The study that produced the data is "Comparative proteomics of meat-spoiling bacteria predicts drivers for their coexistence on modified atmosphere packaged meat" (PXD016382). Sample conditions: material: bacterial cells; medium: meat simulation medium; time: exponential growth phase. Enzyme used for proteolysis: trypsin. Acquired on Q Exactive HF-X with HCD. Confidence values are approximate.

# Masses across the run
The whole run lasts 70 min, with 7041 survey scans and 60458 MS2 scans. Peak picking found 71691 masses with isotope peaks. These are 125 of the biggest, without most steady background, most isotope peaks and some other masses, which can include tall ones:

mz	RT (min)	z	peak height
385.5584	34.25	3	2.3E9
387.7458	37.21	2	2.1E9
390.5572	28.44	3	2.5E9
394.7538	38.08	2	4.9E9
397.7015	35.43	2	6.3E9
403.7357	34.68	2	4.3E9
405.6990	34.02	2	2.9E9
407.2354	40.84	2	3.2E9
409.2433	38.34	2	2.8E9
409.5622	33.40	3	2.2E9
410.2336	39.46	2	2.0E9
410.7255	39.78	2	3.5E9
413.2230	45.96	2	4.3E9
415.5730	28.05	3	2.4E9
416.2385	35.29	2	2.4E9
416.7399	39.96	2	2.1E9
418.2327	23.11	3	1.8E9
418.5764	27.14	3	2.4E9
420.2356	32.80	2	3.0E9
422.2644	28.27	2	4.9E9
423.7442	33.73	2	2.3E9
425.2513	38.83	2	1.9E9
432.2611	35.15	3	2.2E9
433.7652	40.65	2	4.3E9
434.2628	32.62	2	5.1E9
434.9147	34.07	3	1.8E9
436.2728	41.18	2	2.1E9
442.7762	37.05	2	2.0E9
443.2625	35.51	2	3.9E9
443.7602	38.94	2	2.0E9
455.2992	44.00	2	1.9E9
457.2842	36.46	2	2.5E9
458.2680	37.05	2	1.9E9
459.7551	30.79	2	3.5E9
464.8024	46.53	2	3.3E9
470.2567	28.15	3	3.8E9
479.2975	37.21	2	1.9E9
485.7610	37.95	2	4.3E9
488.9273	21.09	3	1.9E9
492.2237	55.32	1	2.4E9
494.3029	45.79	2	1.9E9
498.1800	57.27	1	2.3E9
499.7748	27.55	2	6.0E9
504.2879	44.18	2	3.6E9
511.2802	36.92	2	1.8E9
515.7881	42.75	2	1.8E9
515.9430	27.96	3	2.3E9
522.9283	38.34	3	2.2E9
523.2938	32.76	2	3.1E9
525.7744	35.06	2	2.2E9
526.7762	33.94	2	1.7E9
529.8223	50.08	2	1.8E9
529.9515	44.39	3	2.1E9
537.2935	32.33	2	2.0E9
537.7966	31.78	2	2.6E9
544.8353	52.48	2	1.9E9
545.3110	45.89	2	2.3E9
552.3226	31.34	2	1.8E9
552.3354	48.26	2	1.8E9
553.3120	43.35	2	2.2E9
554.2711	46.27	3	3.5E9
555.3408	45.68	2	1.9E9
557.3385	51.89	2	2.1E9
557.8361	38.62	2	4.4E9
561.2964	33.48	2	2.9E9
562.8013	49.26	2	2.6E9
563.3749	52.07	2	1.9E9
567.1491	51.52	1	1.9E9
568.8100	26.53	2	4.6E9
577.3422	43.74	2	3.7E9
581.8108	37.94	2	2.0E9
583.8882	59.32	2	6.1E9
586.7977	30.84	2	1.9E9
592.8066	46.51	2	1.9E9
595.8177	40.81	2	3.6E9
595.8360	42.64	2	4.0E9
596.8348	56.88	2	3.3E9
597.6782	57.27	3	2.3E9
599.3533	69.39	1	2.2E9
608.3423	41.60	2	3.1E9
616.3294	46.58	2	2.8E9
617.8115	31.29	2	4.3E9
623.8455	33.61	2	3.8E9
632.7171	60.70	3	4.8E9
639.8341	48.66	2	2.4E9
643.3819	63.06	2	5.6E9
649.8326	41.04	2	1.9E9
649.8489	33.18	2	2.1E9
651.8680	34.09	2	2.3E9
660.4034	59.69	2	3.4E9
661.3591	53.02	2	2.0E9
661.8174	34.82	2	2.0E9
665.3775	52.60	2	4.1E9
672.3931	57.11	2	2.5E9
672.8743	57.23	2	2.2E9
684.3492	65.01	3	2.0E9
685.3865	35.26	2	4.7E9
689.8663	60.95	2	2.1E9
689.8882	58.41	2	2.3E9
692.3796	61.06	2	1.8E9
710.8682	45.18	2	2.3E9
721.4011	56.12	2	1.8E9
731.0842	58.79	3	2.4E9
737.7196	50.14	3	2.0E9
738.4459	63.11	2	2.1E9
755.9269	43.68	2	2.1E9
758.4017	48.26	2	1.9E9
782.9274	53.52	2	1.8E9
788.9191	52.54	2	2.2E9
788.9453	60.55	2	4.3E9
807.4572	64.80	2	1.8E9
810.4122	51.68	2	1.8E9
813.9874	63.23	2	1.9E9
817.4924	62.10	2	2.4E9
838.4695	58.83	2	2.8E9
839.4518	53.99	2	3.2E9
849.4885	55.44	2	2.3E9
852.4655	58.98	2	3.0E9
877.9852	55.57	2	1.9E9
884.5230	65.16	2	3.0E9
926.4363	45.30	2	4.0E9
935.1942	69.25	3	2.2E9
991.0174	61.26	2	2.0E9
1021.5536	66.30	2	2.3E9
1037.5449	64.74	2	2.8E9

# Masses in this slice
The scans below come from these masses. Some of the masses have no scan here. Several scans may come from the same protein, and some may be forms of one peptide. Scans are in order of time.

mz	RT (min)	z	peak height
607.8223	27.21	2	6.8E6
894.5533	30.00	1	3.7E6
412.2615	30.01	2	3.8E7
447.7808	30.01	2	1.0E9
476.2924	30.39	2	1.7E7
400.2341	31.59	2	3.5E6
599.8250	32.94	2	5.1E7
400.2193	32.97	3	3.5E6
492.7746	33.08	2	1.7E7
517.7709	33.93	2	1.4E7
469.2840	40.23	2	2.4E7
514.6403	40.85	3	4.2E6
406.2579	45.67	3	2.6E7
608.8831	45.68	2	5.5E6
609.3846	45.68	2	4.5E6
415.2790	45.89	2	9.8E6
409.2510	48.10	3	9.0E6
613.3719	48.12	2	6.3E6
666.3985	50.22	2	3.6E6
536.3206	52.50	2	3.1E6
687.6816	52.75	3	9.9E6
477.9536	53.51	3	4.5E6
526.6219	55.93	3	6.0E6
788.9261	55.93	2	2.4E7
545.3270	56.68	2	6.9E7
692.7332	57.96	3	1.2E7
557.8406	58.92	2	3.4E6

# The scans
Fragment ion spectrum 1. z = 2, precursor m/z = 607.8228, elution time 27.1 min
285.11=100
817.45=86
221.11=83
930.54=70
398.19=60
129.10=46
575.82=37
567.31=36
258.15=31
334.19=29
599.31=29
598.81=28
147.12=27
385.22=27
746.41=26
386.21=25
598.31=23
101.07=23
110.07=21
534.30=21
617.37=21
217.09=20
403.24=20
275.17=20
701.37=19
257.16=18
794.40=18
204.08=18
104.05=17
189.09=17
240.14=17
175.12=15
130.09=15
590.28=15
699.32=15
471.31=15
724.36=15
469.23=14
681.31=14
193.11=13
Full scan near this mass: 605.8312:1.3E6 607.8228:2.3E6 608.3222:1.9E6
Sequence: M[Oxidation]HLAETIQQK
ID confidence: very high
Source protein: DUF2785 domain-containing protein (CNY62_05780, A0A291BXL7)
Annotation:
147.12 → y1
275.17 → y2
403.24 → y3
617.37 → y5
746.41 → y6
817.45 → y7
930.54 → y8
534.30 → y9++
285.11 → b2
398.19 → b3
469.23 → b4
699.32 → b6
129.10 → y1-H2O
130.09 → y1-NH3
257.16 → y2-H2O
258.15 → y2-NH3
385.22 → y3-H2O
386.21 → y3-NH3
221.11 → b2-CH4SO
334.19 → b3-CH4SO
681.31 → b6-H2O
794.40 → b7-H2O
575.82 → parent-CH4SO++
598.81 → parent-H2O++
599.31 → parent-NH3++
101.07 → imm(Q)
104.05 → imm(M)
110.07 → imm(H)

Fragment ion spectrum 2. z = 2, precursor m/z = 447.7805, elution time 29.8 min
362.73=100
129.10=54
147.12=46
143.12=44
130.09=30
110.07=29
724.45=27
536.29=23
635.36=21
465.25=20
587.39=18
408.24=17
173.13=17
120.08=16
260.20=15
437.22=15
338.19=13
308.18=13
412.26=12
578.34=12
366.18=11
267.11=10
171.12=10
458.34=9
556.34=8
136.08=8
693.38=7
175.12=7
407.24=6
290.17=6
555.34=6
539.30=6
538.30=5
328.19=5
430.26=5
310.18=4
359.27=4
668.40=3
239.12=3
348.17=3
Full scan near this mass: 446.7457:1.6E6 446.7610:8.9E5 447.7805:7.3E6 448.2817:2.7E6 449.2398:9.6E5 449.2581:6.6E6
Sequence: AVHEVVLK
ID confidence: very high
Source protein: Large ribosomal subunit protein uL1 (rplA, A0A1D2KCY2)
Annotation:
147.12 → y1
260.20 → y2
359.27 → y3
458.34 → y4
587.39 → y5
724.45 → y6
362.73 → y6++
412.26 → y7++
171.12 → b2
308.18 → b3
437.22 → b4
536.29 → b5
635.36 → b6
129.10 → y1-H2O
130.09 → y1-NH3
290.17 → b3-H2O
143.12 → a2
239.12 → internal-HE-CO
267.11 → internal-HE
310.18 → internal-EVV-H2O
328.19 → internal-EVV
348.17 → internal-VHE-H2O
366.18 → internal-VHE
465.25 → internal-VHEV
110.07 → imm(H)

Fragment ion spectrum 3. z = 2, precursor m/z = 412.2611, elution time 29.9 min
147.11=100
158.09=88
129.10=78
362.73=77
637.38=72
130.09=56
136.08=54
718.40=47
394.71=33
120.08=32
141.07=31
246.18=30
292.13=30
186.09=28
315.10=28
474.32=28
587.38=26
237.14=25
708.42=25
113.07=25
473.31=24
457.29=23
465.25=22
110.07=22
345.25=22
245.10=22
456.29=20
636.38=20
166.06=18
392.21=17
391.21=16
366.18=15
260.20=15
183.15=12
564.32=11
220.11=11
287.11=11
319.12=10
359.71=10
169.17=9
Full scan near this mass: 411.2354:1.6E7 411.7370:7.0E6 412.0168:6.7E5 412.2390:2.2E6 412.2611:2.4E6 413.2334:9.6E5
Against scan 2, the neutral mass is about 71.04 Da lighter. The two peak together, so the shorter may have broken off the longer in the ion source. The peaks in common include scan 2's y1, y2, y5 and y6++. Moved by the same mass: that scan's b3 to 237.14 (b2 here), b4 to 366.18 (b3 here), b5 to 465.25 (b4 here), b6 to 564.32 (b5 here).
Sequence: VHEVVLK
ID confidence: very high
Source protein: Large ribosomal subunit protein uL1 (rplA, A0A1D2KCY2)
Annotation:
147.11 → y1
260.20 → y2
587.38 → y5
362.73 → y6++
237.14 → b2
366.18 → b3
465.25 → b4
564.32 → b5
129.10 → y1-H2O
130.09 → y1-NH3
110.07 → imm(H)

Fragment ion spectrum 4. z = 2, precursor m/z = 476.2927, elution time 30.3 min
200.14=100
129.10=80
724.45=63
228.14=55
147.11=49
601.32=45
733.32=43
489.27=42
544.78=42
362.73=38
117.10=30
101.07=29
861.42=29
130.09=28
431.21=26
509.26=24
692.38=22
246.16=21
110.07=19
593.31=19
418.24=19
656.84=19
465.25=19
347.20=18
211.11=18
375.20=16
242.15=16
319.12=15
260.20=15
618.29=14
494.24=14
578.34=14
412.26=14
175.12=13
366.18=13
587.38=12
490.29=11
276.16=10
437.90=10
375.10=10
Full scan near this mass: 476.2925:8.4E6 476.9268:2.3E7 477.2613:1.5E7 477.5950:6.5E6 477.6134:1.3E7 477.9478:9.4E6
Against scan 2, this peptide measures about 57.02 Da heavier. The peaks in common include that scan's y1, y2, y5, y6, y6++ and y7++. Shifted by that mass: that scan's b2 to 228.14, b4 to 494.24, b5 to 593.31, b6 to 692.38.
Sequence: [Carbamidomethyl]-AVHEVVLK
ID confidence: high
Source protein: Large ribosomal subunit protein uL1 (rplA, A0A1D2KCY2)
Annotation:
147.11 → y1
260.20 → y2
587.38 → y5
724.45 → y6
362.73 → y6++
412.26 → y7++
228.14 → b2
494.24 → b4
593.31 → b5
692.38 → b6
129.10 → y1-H2O
130.09 → y1-NH3
101.07 → a1
200.14 → a2
366.18 → internal-VHE
465.25 → internal-VHEV
110.07 → imm(H)

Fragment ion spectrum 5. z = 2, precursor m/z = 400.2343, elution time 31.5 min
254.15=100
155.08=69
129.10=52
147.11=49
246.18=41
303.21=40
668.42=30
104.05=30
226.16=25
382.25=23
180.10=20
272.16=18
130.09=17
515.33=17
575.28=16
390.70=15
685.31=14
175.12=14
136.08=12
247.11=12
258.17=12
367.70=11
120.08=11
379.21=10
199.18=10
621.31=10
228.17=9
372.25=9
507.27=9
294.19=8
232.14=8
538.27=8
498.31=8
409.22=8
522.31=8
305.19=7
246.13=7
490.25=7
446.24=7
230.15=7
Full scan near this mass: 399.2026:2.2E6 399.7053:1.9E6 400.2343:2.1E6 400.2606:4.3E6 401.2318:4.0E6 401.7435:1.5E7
Sequence: MGLTHLK
ID confidence: high
Source protein: ABC transporter domain-containing protein (BTBSAS_90047, A0A2X0QRL2)
Annotation:
147.11 → y1
498.31 → y4
668.42 → y6
130.09 → y1-NH3
104.05 → imm(M)

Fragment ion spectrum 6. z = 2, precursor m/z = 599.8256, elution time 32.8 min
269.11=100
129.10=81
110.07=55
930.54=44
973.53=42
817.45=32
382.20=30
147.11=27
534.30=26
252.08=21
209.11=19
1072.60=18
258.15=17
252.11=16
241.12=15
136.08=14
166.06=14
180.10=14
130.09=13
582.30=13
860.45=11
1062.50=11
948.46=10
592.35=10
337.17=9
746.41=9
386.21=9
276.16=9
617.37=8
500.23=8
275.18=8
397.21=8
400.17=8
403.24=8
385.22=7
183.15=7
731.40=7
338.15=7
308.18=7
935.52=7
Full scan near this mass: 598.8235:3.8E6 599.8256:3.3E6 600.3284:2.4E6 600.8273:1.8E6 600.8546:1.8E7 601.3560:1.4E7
Relative to scan 1, this peptide measures about 15.99 Da lighter. Recurring here: scan 1's y1, y2, y3, y5, y6, y7, y8 and y9++. Moved by the same mass: that scan's b2 to 269.11, b3 to 382.20.
Sequence: MHLAETIQQK
ID confidence: very high
Source protein: DUF2785 domain-containing protein (CNY62_05780, A0A291BXL7)
Annotation:
147.11 → y1
275.18 → y2
403.24 → y3
617.37 → y5
746.41 → y6
817.45 → y7
930.54 → y8
534.30 → y9++
269.11 → b2
382.20 → b3
129.10 → y1-H2O
130.09 → y1-NH3
258.15 → y2-NH3
385.22 → y3-H2O
386.21 → y3-NH3
241.12 → a2
110.07 → imm(H)

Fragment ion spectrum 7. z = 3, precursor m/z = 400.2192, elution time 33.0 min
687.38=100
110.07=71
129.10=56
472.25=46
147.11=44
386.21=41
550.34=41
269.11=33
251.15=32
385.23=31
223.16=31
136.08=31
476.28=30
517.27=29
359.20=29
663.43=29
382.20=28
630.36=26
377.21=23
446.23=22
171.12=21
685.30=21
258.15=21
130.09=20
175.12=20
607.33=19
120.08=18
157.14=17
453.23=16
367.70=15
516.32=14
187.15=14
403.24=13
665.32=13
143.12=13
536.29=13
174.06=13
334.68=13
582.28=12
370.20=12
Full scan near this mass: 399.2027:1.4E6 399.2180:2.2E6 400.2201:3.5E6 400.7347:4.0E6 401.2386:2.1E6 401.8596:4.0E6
The same neutral mass as scan 6, in a different charge state and at about the same time. The peaks in common include scan 6's b2, b3, y1 and y3.
Sequence: MHLAETIQQK
ID confidence: very high
Source protein: DUF2785 domain-containing protein (CNY62_05780, A0A291BXL7)
Annotation:
147.11 → y1
403.24 → y3
516.32 → y4
269.11 → b2
382.20 → b3
453.23 → b4
582.28 → b5
129.10 → y1-H2O
130.09 → y1-NH3
258.15 → y2-NH3
385.23 → y3-H2O
386.21 → y3-NH3
665.32 → b6-H2O
472.25 → internal-ETIQ
110.07 → imm(H)
Probably co-isolated: IGLASPDK [z=2] - b2 171.12, y3 359.20, y4 446.23, y5 517.27, y6 630.36, y7 687.38

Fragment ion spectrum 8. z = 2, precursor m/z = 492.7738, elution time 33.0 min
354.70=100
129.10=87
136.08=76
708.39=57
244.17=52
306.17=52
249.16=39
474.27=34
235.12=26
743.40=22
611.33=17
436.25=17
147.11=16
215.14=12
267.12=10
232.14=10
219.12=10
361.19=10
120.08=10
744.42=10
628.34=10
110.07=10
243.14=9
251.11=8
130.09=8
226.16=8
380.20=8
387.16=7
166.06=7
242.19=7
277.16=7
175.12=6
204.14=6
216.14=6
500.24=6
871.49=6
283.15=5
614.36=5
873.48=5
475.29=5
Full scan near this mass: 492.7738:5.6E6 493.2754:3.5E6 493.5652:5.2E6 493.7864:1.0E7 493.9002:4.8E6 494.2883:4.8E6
Sequence: LYPHIEGR
ID confidence: high
Source protein: DUF2785 domain-containing protein (CNY62_05780, A0A291BXL7)
Annotation:
175.12 → y1
232.14 → y2
361.19 → y3
474.27 → y4
611.33 → y5
306.17 → y5++
708.39 → y6
354.70 → y6++
277.16 → b2
249.16 → a2
215.14 → internal-IE-CO
235.12 → internal-PH
243.14 → internal-IE
380.20 → internal-HIE
110.07 → imm(H)
136.08 → imm(Y)

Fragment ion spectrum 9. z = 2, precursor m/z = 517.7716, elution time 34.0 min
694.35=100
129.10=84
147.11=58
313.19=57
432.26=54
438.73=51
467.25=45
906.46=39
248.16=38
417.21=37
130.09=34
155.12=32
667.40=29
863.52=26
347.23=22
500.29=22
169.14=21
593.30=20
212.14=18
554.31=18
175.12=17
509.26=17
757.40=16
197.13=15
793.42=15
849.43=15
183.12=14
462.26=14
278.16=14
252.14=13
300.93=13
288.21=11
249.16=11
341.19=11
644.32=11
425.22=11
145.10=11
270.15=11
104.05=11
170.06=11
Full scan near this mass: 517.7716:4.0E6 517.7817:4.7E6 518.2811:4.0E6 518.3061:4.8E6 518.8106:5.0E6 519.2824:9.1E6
Sequence: TGT[Dehydrated]VTMDVTK
ID confidence: low
Other possibilities: T[Dehydrated]GTVTMDVTK (low)
Source protein: Large ribosomal subunit protein uL1 (rplA, A0A1D2KCY2)
Annotation, taking the likeliest candidate:
147.11 → y1
248.16 → y2
347.23 → y3
462.26 → y4
593.30 → y5
694.35 → y6
793.42 → y7
438.73 → y8++
467.25 → y9++
341.19 → b4
129.10 → y1-H2O
130.09 → y1-NH3
313.19 → a4
104.05 → imm(M)

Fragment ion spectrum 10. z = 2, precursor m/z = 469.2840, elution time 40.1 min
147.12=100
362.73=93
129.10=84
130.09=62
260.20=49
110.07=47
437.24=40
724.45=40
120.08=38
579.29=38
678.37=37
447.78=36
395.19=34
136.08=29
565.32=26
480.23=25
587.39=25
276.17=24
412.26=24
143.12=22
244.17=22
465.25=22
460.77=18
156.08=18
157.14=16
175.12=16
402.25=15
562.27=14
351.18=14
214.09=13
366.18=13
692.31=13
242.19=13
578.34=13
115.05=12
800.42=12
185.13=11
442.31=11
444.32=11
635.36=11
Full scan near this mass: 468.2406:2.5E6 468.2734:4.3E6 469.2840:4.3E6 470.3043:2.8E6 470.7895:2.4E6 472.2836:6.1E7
Relative to scan 4, the neutral mass is about 14.02 Da lighter. The peaks in common include that scan's y1, y2, y5, y6, y6++ and y7++. Shifted by that mass: scan 4's b4 to 480.23, b5 to 579.29.
Sequence: [Carbamyl]-AVHEVVLK
ID confidence: high
Source protein: Large ribosomal subunit protein uL1 (rplA, A0A1D2KCY2)
Annotation:
147.12 → y1
260.20 → y2
587.39 → y5
724.45 → y6
362.73 → y6++
412.26 → y7++
115.05 → b1
351.18 → b3
480.23 → b4
579.29 → b5
129.10 → y1-H2O
130.09 → y1-NH3
242.19 → y2-H2O
460.77 → parent-NH3++
366.18 → internal-VHE
465.25 → internal-VHEV
110.07 → imm(H)

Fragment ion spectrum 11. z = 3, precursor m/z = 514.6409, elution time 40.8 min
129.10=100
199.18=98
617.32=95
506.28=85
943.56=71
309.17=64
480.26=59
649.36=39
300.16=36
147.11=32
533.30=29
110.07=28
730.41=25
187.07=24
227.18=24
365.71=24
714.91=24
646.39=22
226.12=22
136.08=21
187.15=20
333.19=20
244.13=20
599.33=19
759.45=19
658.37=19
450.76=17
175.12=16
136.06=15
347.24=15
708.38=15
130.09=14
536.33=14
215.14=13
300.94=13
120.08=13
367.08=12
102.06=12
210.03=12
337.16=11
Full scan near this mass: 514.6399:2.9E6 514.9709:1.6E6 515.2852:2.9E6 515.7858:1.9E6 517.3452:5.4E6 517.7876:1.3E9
Sequence: IIEDKPTVIGESIK
ID confidence: very high
Source protein: ABC transporter domain-containing protein (BTBSAS_90047, A0A2X0QRL2)
Annotation:
147.11 → y1
347.24 → y3
533.30 → y5
646.39 → y6
943.56 → y9
536.33 → y10++
658.37 → y12++
714.91 → y13++
227.18 → b2
129.10 → y1-H2O
130.09 → y1-NH3
649.36 → y12-H2O++
199.18 → a2
102.06 → imm(E)
Probably co-isolated: EGLIHFASR [z=2] - y1 175.12, b2 187.07, b3 300.16, y3 333.19, y4 480.26, y5 617.32, y6 730.41

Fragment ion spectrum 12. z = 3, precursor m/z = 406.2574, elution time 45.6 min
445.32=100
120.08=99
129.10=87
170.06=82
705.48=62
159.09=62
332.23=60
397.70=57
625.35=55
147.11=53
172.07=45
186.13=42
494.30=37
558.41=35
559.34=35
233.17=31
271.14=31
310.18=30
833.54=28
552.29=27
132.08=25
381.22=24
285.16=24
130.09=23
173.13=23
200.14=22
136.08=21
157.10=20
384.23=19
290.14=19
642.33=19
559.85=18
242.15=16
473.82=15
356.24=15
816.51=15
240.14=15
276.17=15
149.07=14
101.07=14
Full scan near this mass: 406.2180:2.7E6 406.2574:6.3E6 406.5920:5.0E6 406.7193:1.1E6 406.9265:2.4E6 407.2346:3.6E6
Sequence: VGNLQFIIGKK
ID confidence: very high
Source protein: Large ribosomal subunit protein uL1 (rplA, A0A1D2KCY2)
Annotation:
147.11 → y1
332.23 → y3
445.32 → y4
558.41 → y5
705.48 → y6
833.54 → y7
473.82 → y8++
157.10 → b2
271.14 → b3
384.23 → b4
130.09 → y1-NH3
816.51 → y7-NH3
642.33 → b6-NH3
129.10 → a2
356.24 → a4
172.07 → internal-GN
186.13 → internal-GK
242.15 → internal-LQ
285.16 → internal-GNL
101.07 → imm(Q)
120.08 → imm(F)

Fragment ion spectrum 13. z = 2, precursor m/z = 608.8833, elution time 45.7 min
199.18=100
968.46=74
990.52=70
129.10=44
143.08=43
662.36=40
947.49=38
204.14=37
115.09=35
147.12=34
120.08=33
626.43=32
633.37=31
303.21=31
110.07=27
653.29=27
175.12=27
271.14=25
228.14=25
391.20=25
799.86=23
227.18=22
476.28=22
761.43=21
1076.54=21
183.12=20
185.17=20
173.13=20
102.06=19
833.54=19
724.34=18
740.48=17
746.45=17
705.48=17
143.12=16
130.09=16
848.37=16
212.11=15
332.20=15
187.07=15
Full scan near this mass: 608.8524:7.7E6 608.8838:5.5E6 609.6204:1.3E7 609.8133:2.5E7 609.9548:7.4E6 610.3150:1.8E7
Same neutral mass as scan 12, in a different charge state and at about the same time. Recurring here: scan 12's b3, y1, y6 and y7.
Sequence: VGNLQFIIGKK
ID confidence: high
Source protein: Large ribosomal subunit protein uL1 (rplA, A0A1D2KCY2)
Annotation:
147.12 → y1
705.48 → y6
833.54 → y7
271.14 → b3
130.09 → y1-NH3
129.10 → a2
120.08 → imm(F)

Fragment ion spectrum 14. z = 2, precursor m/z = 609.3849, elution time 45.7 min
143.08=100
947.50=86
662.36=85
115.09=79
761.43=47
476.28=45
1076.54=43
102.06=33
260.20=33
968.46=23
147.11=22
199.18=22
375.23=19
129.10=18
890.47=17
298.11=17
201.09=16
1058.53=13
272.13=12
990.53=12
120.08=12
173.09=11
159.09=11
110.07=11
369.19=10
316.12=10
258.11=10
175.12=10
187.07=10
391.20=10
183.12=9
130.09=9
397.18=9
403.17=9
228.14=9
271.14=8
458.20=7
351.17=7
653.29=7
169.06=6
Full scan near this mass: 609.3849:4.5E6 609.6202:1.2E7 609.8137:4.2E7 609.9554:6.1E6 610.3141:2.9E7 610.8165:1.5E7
Sequence: unknown

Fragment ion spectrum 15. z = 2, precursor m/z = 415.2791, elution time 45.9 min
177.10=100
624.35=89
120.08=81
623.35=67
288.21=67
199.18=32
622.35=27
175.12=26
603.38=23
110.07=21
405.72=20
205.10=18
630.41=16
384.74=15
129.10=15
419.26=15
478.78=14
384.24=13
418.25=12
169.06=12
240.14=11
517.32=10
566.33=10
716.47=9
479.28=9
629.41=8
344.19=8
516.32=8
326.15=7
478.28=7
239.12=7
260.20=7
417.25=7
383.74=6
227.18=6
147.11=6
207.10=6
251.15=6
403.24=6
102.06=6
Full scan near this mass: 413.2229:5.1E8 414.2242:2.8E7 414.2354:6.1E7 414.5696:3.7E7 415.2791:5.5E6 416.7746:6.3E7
Sequence: LIETLIK
ID confidence: high
Source protein: DUF2785 domain-containing protein (CNY62_05780, A0A291BXL7)
Annotation:
147.11 → y1
260.20 → y2
603.38 → y5
716.47 → y6
227.18 → b2
129.10 → y1-H2O
199.18 → a2
102.06 → imm(E)

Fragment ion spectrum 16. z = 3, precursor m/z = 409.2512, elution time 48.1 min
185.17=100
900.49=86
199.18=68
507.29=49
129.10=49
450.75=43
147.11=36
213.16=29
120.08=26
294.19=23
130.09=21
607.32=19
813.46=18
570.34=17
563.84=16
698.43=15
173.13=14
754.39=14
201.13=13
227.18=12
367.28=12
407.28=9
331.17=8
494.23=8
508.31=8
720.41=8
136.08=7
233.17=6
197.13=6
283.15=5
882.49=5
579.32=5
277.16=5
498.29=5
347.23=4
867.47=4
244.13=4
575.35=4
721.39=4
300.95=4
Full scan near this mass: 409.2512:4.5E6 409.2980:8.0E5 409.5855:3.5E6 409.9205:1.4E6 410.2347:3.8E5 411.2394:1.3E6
Sequence: VLISDKYLFK
ID confidence: very high
Source protein: DUF2785 domain-containing protein (CNY62_05780, A0A291BXL7)
Annotation:
147.11 → y1
294.19 → y2
570.34 → y4
698.43 → y5
813.46 → y6
900.49 → y7
450.75 → y7++
507.29 → y8++
563.84 → y9++
213.16 → b2
129.10 → y1-H2O
130.09 → y1-NH3
277.16 → y2-NH3
882.49 → y7-H2O
498.29 → y8-H2O++
185.17 → a2
173.13 → internal-IS-CO
199.18 → internal-LI-CO
201.13 → internal-IS
227.18 → internal-LI
244.13 → internal-DK
331.17 → internal-SDK
494.23 → internal-SDKY
120.08 → imm(F)
136.08 → imm(Y)

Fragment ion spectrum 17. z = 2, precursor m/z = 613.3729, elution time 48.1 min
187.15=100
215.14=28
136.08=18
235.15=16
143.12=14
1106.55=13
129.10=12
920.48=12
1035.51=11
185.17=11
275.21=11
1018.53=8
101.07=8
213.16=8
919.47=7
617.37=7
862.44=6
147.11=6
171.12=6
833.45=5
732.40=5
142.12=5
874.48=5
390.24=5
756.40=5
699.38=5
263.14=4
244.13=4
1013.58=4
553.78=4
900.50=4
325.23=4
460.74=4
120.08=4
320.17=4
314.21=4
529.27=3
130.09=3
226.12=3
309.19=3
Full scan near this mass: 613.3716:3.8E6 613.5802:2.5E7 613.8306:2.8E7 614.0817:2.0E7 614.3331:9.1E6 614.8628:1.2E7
Same neutral mass as scan 16, in a different charge state and at about the same time. Recurring here: that scan's b2, y1 and y7.
Sequence: VLISDKYLFK
ID confidence: high
Source protein: DUF2785 domain-containing protein (CNY62_05780, A0A291BXL7)
Annotation:
147.11 → y1
900.50 → y7
1013.58 → y8
213.16 → b2
130.09 → y1-NH3
390.24 → y3-NH3
185.17 → a2
120.08 → imm(F)
136.08 → imm(Y)

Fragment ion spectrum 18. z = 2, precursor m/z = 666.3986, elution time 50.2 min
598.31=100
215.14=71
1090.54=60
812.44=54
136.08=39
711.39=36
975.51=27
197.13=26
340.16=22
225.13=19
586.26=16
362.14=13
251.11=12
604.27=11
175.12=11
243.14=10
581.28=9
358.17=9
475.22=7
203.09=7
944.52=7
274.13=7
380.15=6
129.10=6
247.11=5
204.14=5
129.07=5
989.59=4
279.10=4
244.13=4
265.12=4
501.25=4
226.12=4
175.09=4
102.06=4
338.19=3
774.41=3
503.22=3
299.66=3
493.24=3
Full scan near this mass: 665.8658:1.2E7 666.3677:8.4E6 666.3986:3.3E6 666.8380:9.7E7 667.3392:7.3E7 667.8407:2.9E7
Sequence: unidentified

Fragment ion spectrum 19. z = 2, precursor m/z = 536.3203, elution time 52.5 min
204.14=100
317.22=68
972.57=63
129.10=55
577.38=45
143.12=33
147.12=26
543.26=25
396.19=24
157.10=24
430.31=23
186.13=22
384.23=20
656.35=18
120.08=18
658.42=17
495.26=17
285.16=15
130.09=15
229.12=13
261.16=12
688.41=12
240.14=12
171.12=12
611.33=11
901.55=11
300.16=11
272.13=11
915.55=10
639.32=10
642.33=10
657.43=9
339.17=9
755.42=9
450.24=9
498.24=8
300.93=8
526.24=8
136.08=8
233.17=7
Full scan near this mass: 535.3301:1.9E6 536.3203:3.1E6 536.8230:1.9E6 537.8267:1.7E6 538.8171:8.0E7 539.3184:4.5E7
Relative to scan 12, the neutral mass is about 145.12 Da lighter. Shared peaks include scan 12's b2, b4 and y1. Shifted by that mass: that scan's y7 to 688.41 (y6 here).
Sequence: VGNLQ[Ammonia-loss]FIIGK
ID confidence: moderate
Other possibilities: VGN[Ammonia-loss]LQFIIGK (very low)
Source protein: Large ribosomal subunit protein uL1 (rplA, A0A1D2KCY2)
Annotation, taking the likeliest candidate:
147.12 → y1
204.14 → y2
317.22 → y3
430.31 → y4
577.38 → y5
688.41 → y6
915.55 → y8
972.57 → y9
157.10 → b2
384.23 → b4
495.26 → b5
642.33 → b6
755.42 → b7
130.09 → y1-NH3
186.13 → y2-H2O
129.10 → a2
143.12 → internal-IG-CO
171.12 → internal-IG
233.17 → internal-FI-CO
261.16 → internal-FI
285.16 → internal-GNL
339.17 → internal-NLQ[Ammonia-loss]
396.19 → internal-GNLQ[Ammonia-loss]
120.08 → imm(F)

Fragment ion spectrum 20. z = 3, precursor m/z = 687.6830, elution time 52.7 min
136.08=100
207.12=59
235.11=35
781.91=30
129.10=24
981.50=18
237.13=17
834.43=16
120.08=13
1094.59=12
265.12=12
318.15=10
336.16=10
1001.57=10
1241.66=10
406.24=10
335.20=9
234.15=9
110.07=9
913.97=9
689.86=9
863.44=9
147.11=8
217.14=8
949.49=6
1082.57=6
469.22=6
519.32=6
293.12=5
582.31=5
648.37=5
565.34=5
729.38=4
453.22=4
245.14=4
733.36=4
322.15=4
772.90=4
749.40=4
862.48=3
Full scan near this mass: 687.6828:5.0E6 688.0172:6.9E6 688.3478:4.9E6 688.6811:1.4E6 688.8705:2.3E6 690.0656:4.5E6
Sequence: YATYPSHFLFGEEIATSK
ID confidence: very high
Source protein: DUF2785 domain-containing protein (CNY62_05780, A0A291BXL7)
Annotation:
147.11 → y1
234.15 → y2
335.20 → y3
406.24 → y4
519.32 → y5
648.37 → y6
834.43 → y8
981.50 → y9
1094.59 → y10
1241.66 → y11
689.86 → y12++
781.91 → y14++
863.44 → y15++
913.97 → y16++
949.49 → y17++
235.11 → b2
336.16 → b3
129.10 → y1-H2O
772.90 → y14-H2O++
318.15 → b3-H2O
207.12 → a2
237.13 → internal-TY-CO
265.12 → internal-TY
322.15 → internal-PSH
469.22 → internal-PSHF
582.31 → internal-PSHFL
729.38 → internal-PSHFLF
110.07 → imm(H)
120.08 → imm(F)
136.08 → imm(Y)

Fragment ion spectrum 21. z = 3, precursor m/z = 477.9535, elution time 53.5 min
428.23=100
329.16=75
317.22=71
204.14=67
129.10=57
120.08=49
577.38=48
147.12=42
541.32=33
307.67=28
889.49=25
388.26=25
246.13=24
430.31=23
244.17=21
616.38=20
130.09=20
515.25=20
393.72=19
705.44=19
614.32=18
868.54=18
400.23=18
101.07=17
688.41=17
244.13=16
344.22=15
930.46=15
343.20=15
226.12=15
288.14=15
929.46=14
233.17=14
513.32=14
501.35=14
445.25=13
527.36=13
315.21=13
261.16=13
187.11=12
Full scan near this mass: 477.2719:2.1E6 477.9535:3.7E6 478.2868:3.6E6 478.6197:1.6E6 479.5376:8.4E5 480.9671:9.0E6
Sequence: VDKVGN[Deamidated]LQFIIGK
ID confidence: high
Source protein: Large ribosomal subunit protein uL1 (rplA, A0A1D2KCY2)
Annotation:
147.12 → y1
204.14 → y2
317.22 → y3
430.31 → y4
577.38 → y5
705.44 → y6
343.20 → b3
614.32 → b6
307.67 → b6++
129.10 → y1-H2O
130.09 → y1-NH3
688.41 → y6-NH3
187.11 → a2
315.21 → a3
233.17 → internal-FI-CO
244.13 → internal-DK
261.16 → internal-FI
101.07 → imm(Q)
120.08 → imm(F)

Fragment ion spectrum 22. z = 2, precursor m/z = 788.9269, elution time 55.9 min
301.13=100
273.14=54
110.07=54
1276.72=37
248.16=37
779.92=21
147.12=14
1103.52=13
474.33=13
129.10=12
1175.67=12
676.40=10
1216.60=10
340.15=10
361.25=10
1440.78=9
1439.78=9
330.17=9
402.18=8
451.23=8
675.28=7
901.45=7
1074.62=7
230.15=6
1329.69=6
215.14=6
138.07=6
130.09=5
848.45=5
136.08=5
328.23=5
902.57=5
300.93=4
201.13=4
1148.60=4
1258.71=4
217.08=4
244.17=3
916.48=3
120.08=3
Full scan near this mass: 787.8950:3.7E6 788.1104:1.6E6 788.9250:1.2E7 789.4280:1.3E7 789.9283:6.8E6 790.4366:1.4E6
Sequence: HYTTGDLISDLITK
ID confidence: very high
Source protein: DUF2785 domain-containing protein (CNY62_05780, A0A291BXL7)
Annotation:
147.12 → y1
248.16 → y2
361.25 → y3
474.33 → y4
676.40 → y6
902.57 → y8
1074.62 → y10
1175.67 → y11
1276.72 → y12
1439.78 → y13
301.13 → b2
402.18 → b3
675.28 → b6
901.45 → b8
451.23 → b8++
1103.52 → b10
1216.60 → b11
1329.69 → b12
129.10 → y1-H2O
130.09 → y1-NH3
230.15 → y2-H2O
1258.71 → y12-H2O
273.14 → a2
779.92 → parent-H2O++
201.13 → internal-IS
215.14 → internal-IT
328.23 → internal-LIT
110.07 → imm(H)
136.08 → imm(Y)
1440.78 → y13 isotope

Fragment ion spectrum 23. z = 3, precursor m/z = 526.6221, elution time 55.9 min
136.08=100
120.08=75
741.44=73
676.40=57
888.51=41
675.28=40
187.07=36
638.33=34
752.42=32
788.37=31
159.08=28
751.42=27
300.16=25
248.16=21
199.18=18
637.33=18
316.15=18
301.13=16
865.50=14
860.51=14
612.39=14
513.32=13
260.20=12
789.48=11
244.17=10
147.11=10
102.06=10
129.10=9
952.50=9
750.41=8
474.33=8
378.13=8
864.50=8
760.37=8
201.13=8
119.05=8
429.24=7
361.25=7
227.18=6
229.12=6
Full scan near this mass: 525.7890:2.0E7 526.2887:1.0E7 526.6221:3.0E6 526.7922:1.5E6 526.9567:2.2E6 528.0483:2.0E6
Sequence: HYTTGDLISDLITK with an M+1 precursor
ID confidence: very high
Source protein: DUF2785 domain-containing protein (CNY62_05780, A0A291BXL7)
Annotation:
147.11 → y1
248.16 → y2
361.25 → y3
474.33 → y4
676.40 → y6
789.48 → y7
301.13 → b2
675.28 → b6
788.37 → b7
129.10 → y1-H2O
760.37 → a7
316.15 → internal-ISD
429.24 → internal-DLIS
136.08 → imm(Y)

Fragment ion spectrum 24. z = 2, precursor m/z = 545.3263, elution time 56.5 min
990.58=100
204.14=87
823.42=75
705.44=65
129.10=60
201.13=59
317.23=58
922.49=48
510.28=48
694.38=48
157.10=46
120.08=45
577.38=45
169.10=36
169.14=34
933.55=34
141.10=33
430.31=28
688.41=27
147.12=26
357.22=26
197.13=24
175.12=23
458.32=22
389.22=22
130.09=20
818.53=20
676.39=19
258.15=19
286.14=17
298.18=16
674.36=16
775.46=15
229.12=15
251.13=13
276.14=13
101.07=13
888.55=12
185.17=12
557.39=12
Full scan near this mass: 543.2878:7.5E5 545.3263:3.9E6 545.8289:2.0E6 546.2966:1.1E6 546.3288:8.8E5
Against scan 21, the neutral mass is about 342.20 Da lighter. Shared peaks include that scan's y1, y2, y3, y4, y5 and y6.
Sequence: VGN[Deamidated]LQFIIGK
ID confidence: very high
Source protein: Large ribosomal subunit protein uL1 (rplA, A0A1D2KCY2)
Annotation:
147.12 → y1
204.14 → y2
317.23 → y3
430.31 → y4
577.38 → y5
705.44 → y6
818.53 → y7
933.55 → y8
990.58 → y9
157.10 → b2
130.09 → y1-NH3
688.41 → y6-NH3
129.10 → a2
201.13 → internal-N[Deamidated]L-CO
229.12 → internal-N[Deamidated]L
276.14 → internal-QF
286.14 → internal-GN[Deamidated]L
389.22 → internal-LQF
101.07 → imm(Q)
120.08 → imm(F)

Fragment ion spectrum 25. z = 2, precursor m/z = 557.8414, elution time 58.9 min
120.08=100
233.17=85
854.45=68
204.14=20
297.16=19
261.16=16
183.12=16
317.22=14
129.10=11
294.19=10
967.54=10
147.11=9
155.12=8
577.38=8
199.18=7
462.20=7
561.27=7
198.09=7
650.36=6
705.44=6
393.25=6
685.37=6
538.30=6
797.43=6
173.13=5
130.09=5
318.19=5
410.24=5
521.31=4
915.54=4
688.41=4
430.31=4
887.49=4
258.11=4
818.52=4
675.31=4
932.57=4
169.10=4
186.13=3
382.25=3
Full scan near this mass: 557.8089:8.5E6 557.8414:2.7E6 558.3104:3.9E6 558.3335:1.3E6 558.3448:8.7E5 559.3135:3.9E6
Compared with scan 24, this peptide measures about 25.03 Da heavier. Shared peaks include scan 24's y1, y2, y3, y4, y5, y6 and y7.
Sequence: [Delta:H(2)C(2)]-VGNLQFIIGK
ID confidence: high
Source protein: Large ribosomal subunit protein uL1 (rplA, A0A1D2KCY2)
Annotation:
147.11 → y1
204.14 → y2
317.22 → y3
430.31 → y4
577.38 → y5
705.44 → y6
818.52 → y7
932.57 → y8
183.12 → b2
297.16 → b3
410.24 → b4
538.30 → b5
685.37 → b6
129.10 → y1-H2O
130.09 → y1-NH3
186.13 → y2-H2O
688.41 → y6-NH3
915.54 → y8-NH3
155.12 → a2
382.25 → a4
233.17 → internal-FI-CO
261.16 → internal-FI
120.08 → imm(F)

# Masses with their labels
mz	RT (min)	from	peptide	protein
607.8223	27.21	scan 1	M[Oxidation]HLAETIQQK	DUF2785 domain-containing protein (A0A291BXL7)
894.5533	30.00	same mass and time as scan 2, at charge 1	AVHEVVLK	rplA
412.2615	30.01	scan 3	VHEVVLK	rplA
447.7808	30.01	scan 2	AVHEVVLK	rplA
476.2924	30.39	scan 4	[Carbamidomethyl]-AVHEVVLK	rplA
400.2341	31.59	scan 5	MGLTHLK	ABC transporter domain-containing protein (A0A2X0QRL2)
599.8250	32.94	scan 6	MHLAETIQQK	DUF2785 domain-containing protein (A0A291BXL7)
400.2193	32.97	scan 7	MHLAETIQQK	DUF2785 domain-containing protein (A0A291BXL7)
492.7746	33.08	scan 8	LYPHIEGR	DUF2785 domain-containing protein (A0A291BXL7)
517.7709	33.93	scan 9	TGT[Dehydrated]VTMDVTK (site uncertain)	rplA
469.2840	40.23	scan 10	[Carbamyl]-AVHEVVLK	rplA
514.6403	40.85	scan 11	IIEDKPTVIGESIK	ABC transporter domain-containing protein (A0A2X0QRL2)
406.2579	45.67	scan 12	VGNLQFIIGKK	rplA
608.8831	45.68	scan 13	VGNLQFIIGKK	rplA
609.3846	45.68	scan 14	unassigned	-
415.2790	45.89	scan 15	LIETLIK	DUF2785 domain-containing protein (A0A291BXL7)
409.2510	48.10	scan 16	VLISDKYLFK	DUF2785 domain-containing protein (A0A291BXL7)
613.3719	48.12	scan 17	VLISDKYLFK	DUF2785 domain-containing protein (A0A291BXL7)
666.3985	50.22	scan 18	unassigned	-
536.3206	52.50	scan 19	VGNLQ[Ammonia-loss]FIIGK (site uncertain)	rplA
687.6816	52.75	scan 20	YATYPSHFLFGEEIATSK	DUF2785 domain-containing protein (A0A291BXL7)
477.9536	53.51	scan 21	VDKVGN[Deamidated]LQFIIGK	rplA
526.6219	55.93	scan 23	HYTTGDLISDLITK with an M+1 precursor	DUF2785 domain-containing protein (A0A291BXL7)
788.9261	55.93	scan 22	HYTTGDLISDLITK	DUF2785 domain-containing protein (A0A291BXL7)
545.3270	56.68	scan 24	VGN[Deamidated]LQFIIGK	rplA
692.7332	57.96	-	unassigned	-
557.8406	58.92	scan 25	[Delta:H(2)C(2)]-VGNLQFIIGK	rplA

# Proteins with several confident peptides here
- Scans 1, 6, 7, 8, 15, 16, 17, 20, 22 and 23: 6 peptides of DUF2785 domain-containing protein (CNY62_05780, A0A291BXL7). These scans cover residues 20-29, 63-76, 90-99, 118-124, 202-219 and 227-234 of its 277 residues.
- Scans 2, 3, 4, 9, 10, 12, 13, 19, 21, 24 and 25: 6 peptides of Large ribosomal subunit protein uL1 (rplA, A0A1D2KCY2). These scans cover residues 142-151, 165-178 and 191-198 of its 230 residues.
- Scans 5 and 11: 2 peptides of ABC transporter domain-containing protein (BTBSAS_90047, A0A2X0QRL2). These scans cover residues 377-383 and 467-480 of its 483 residues.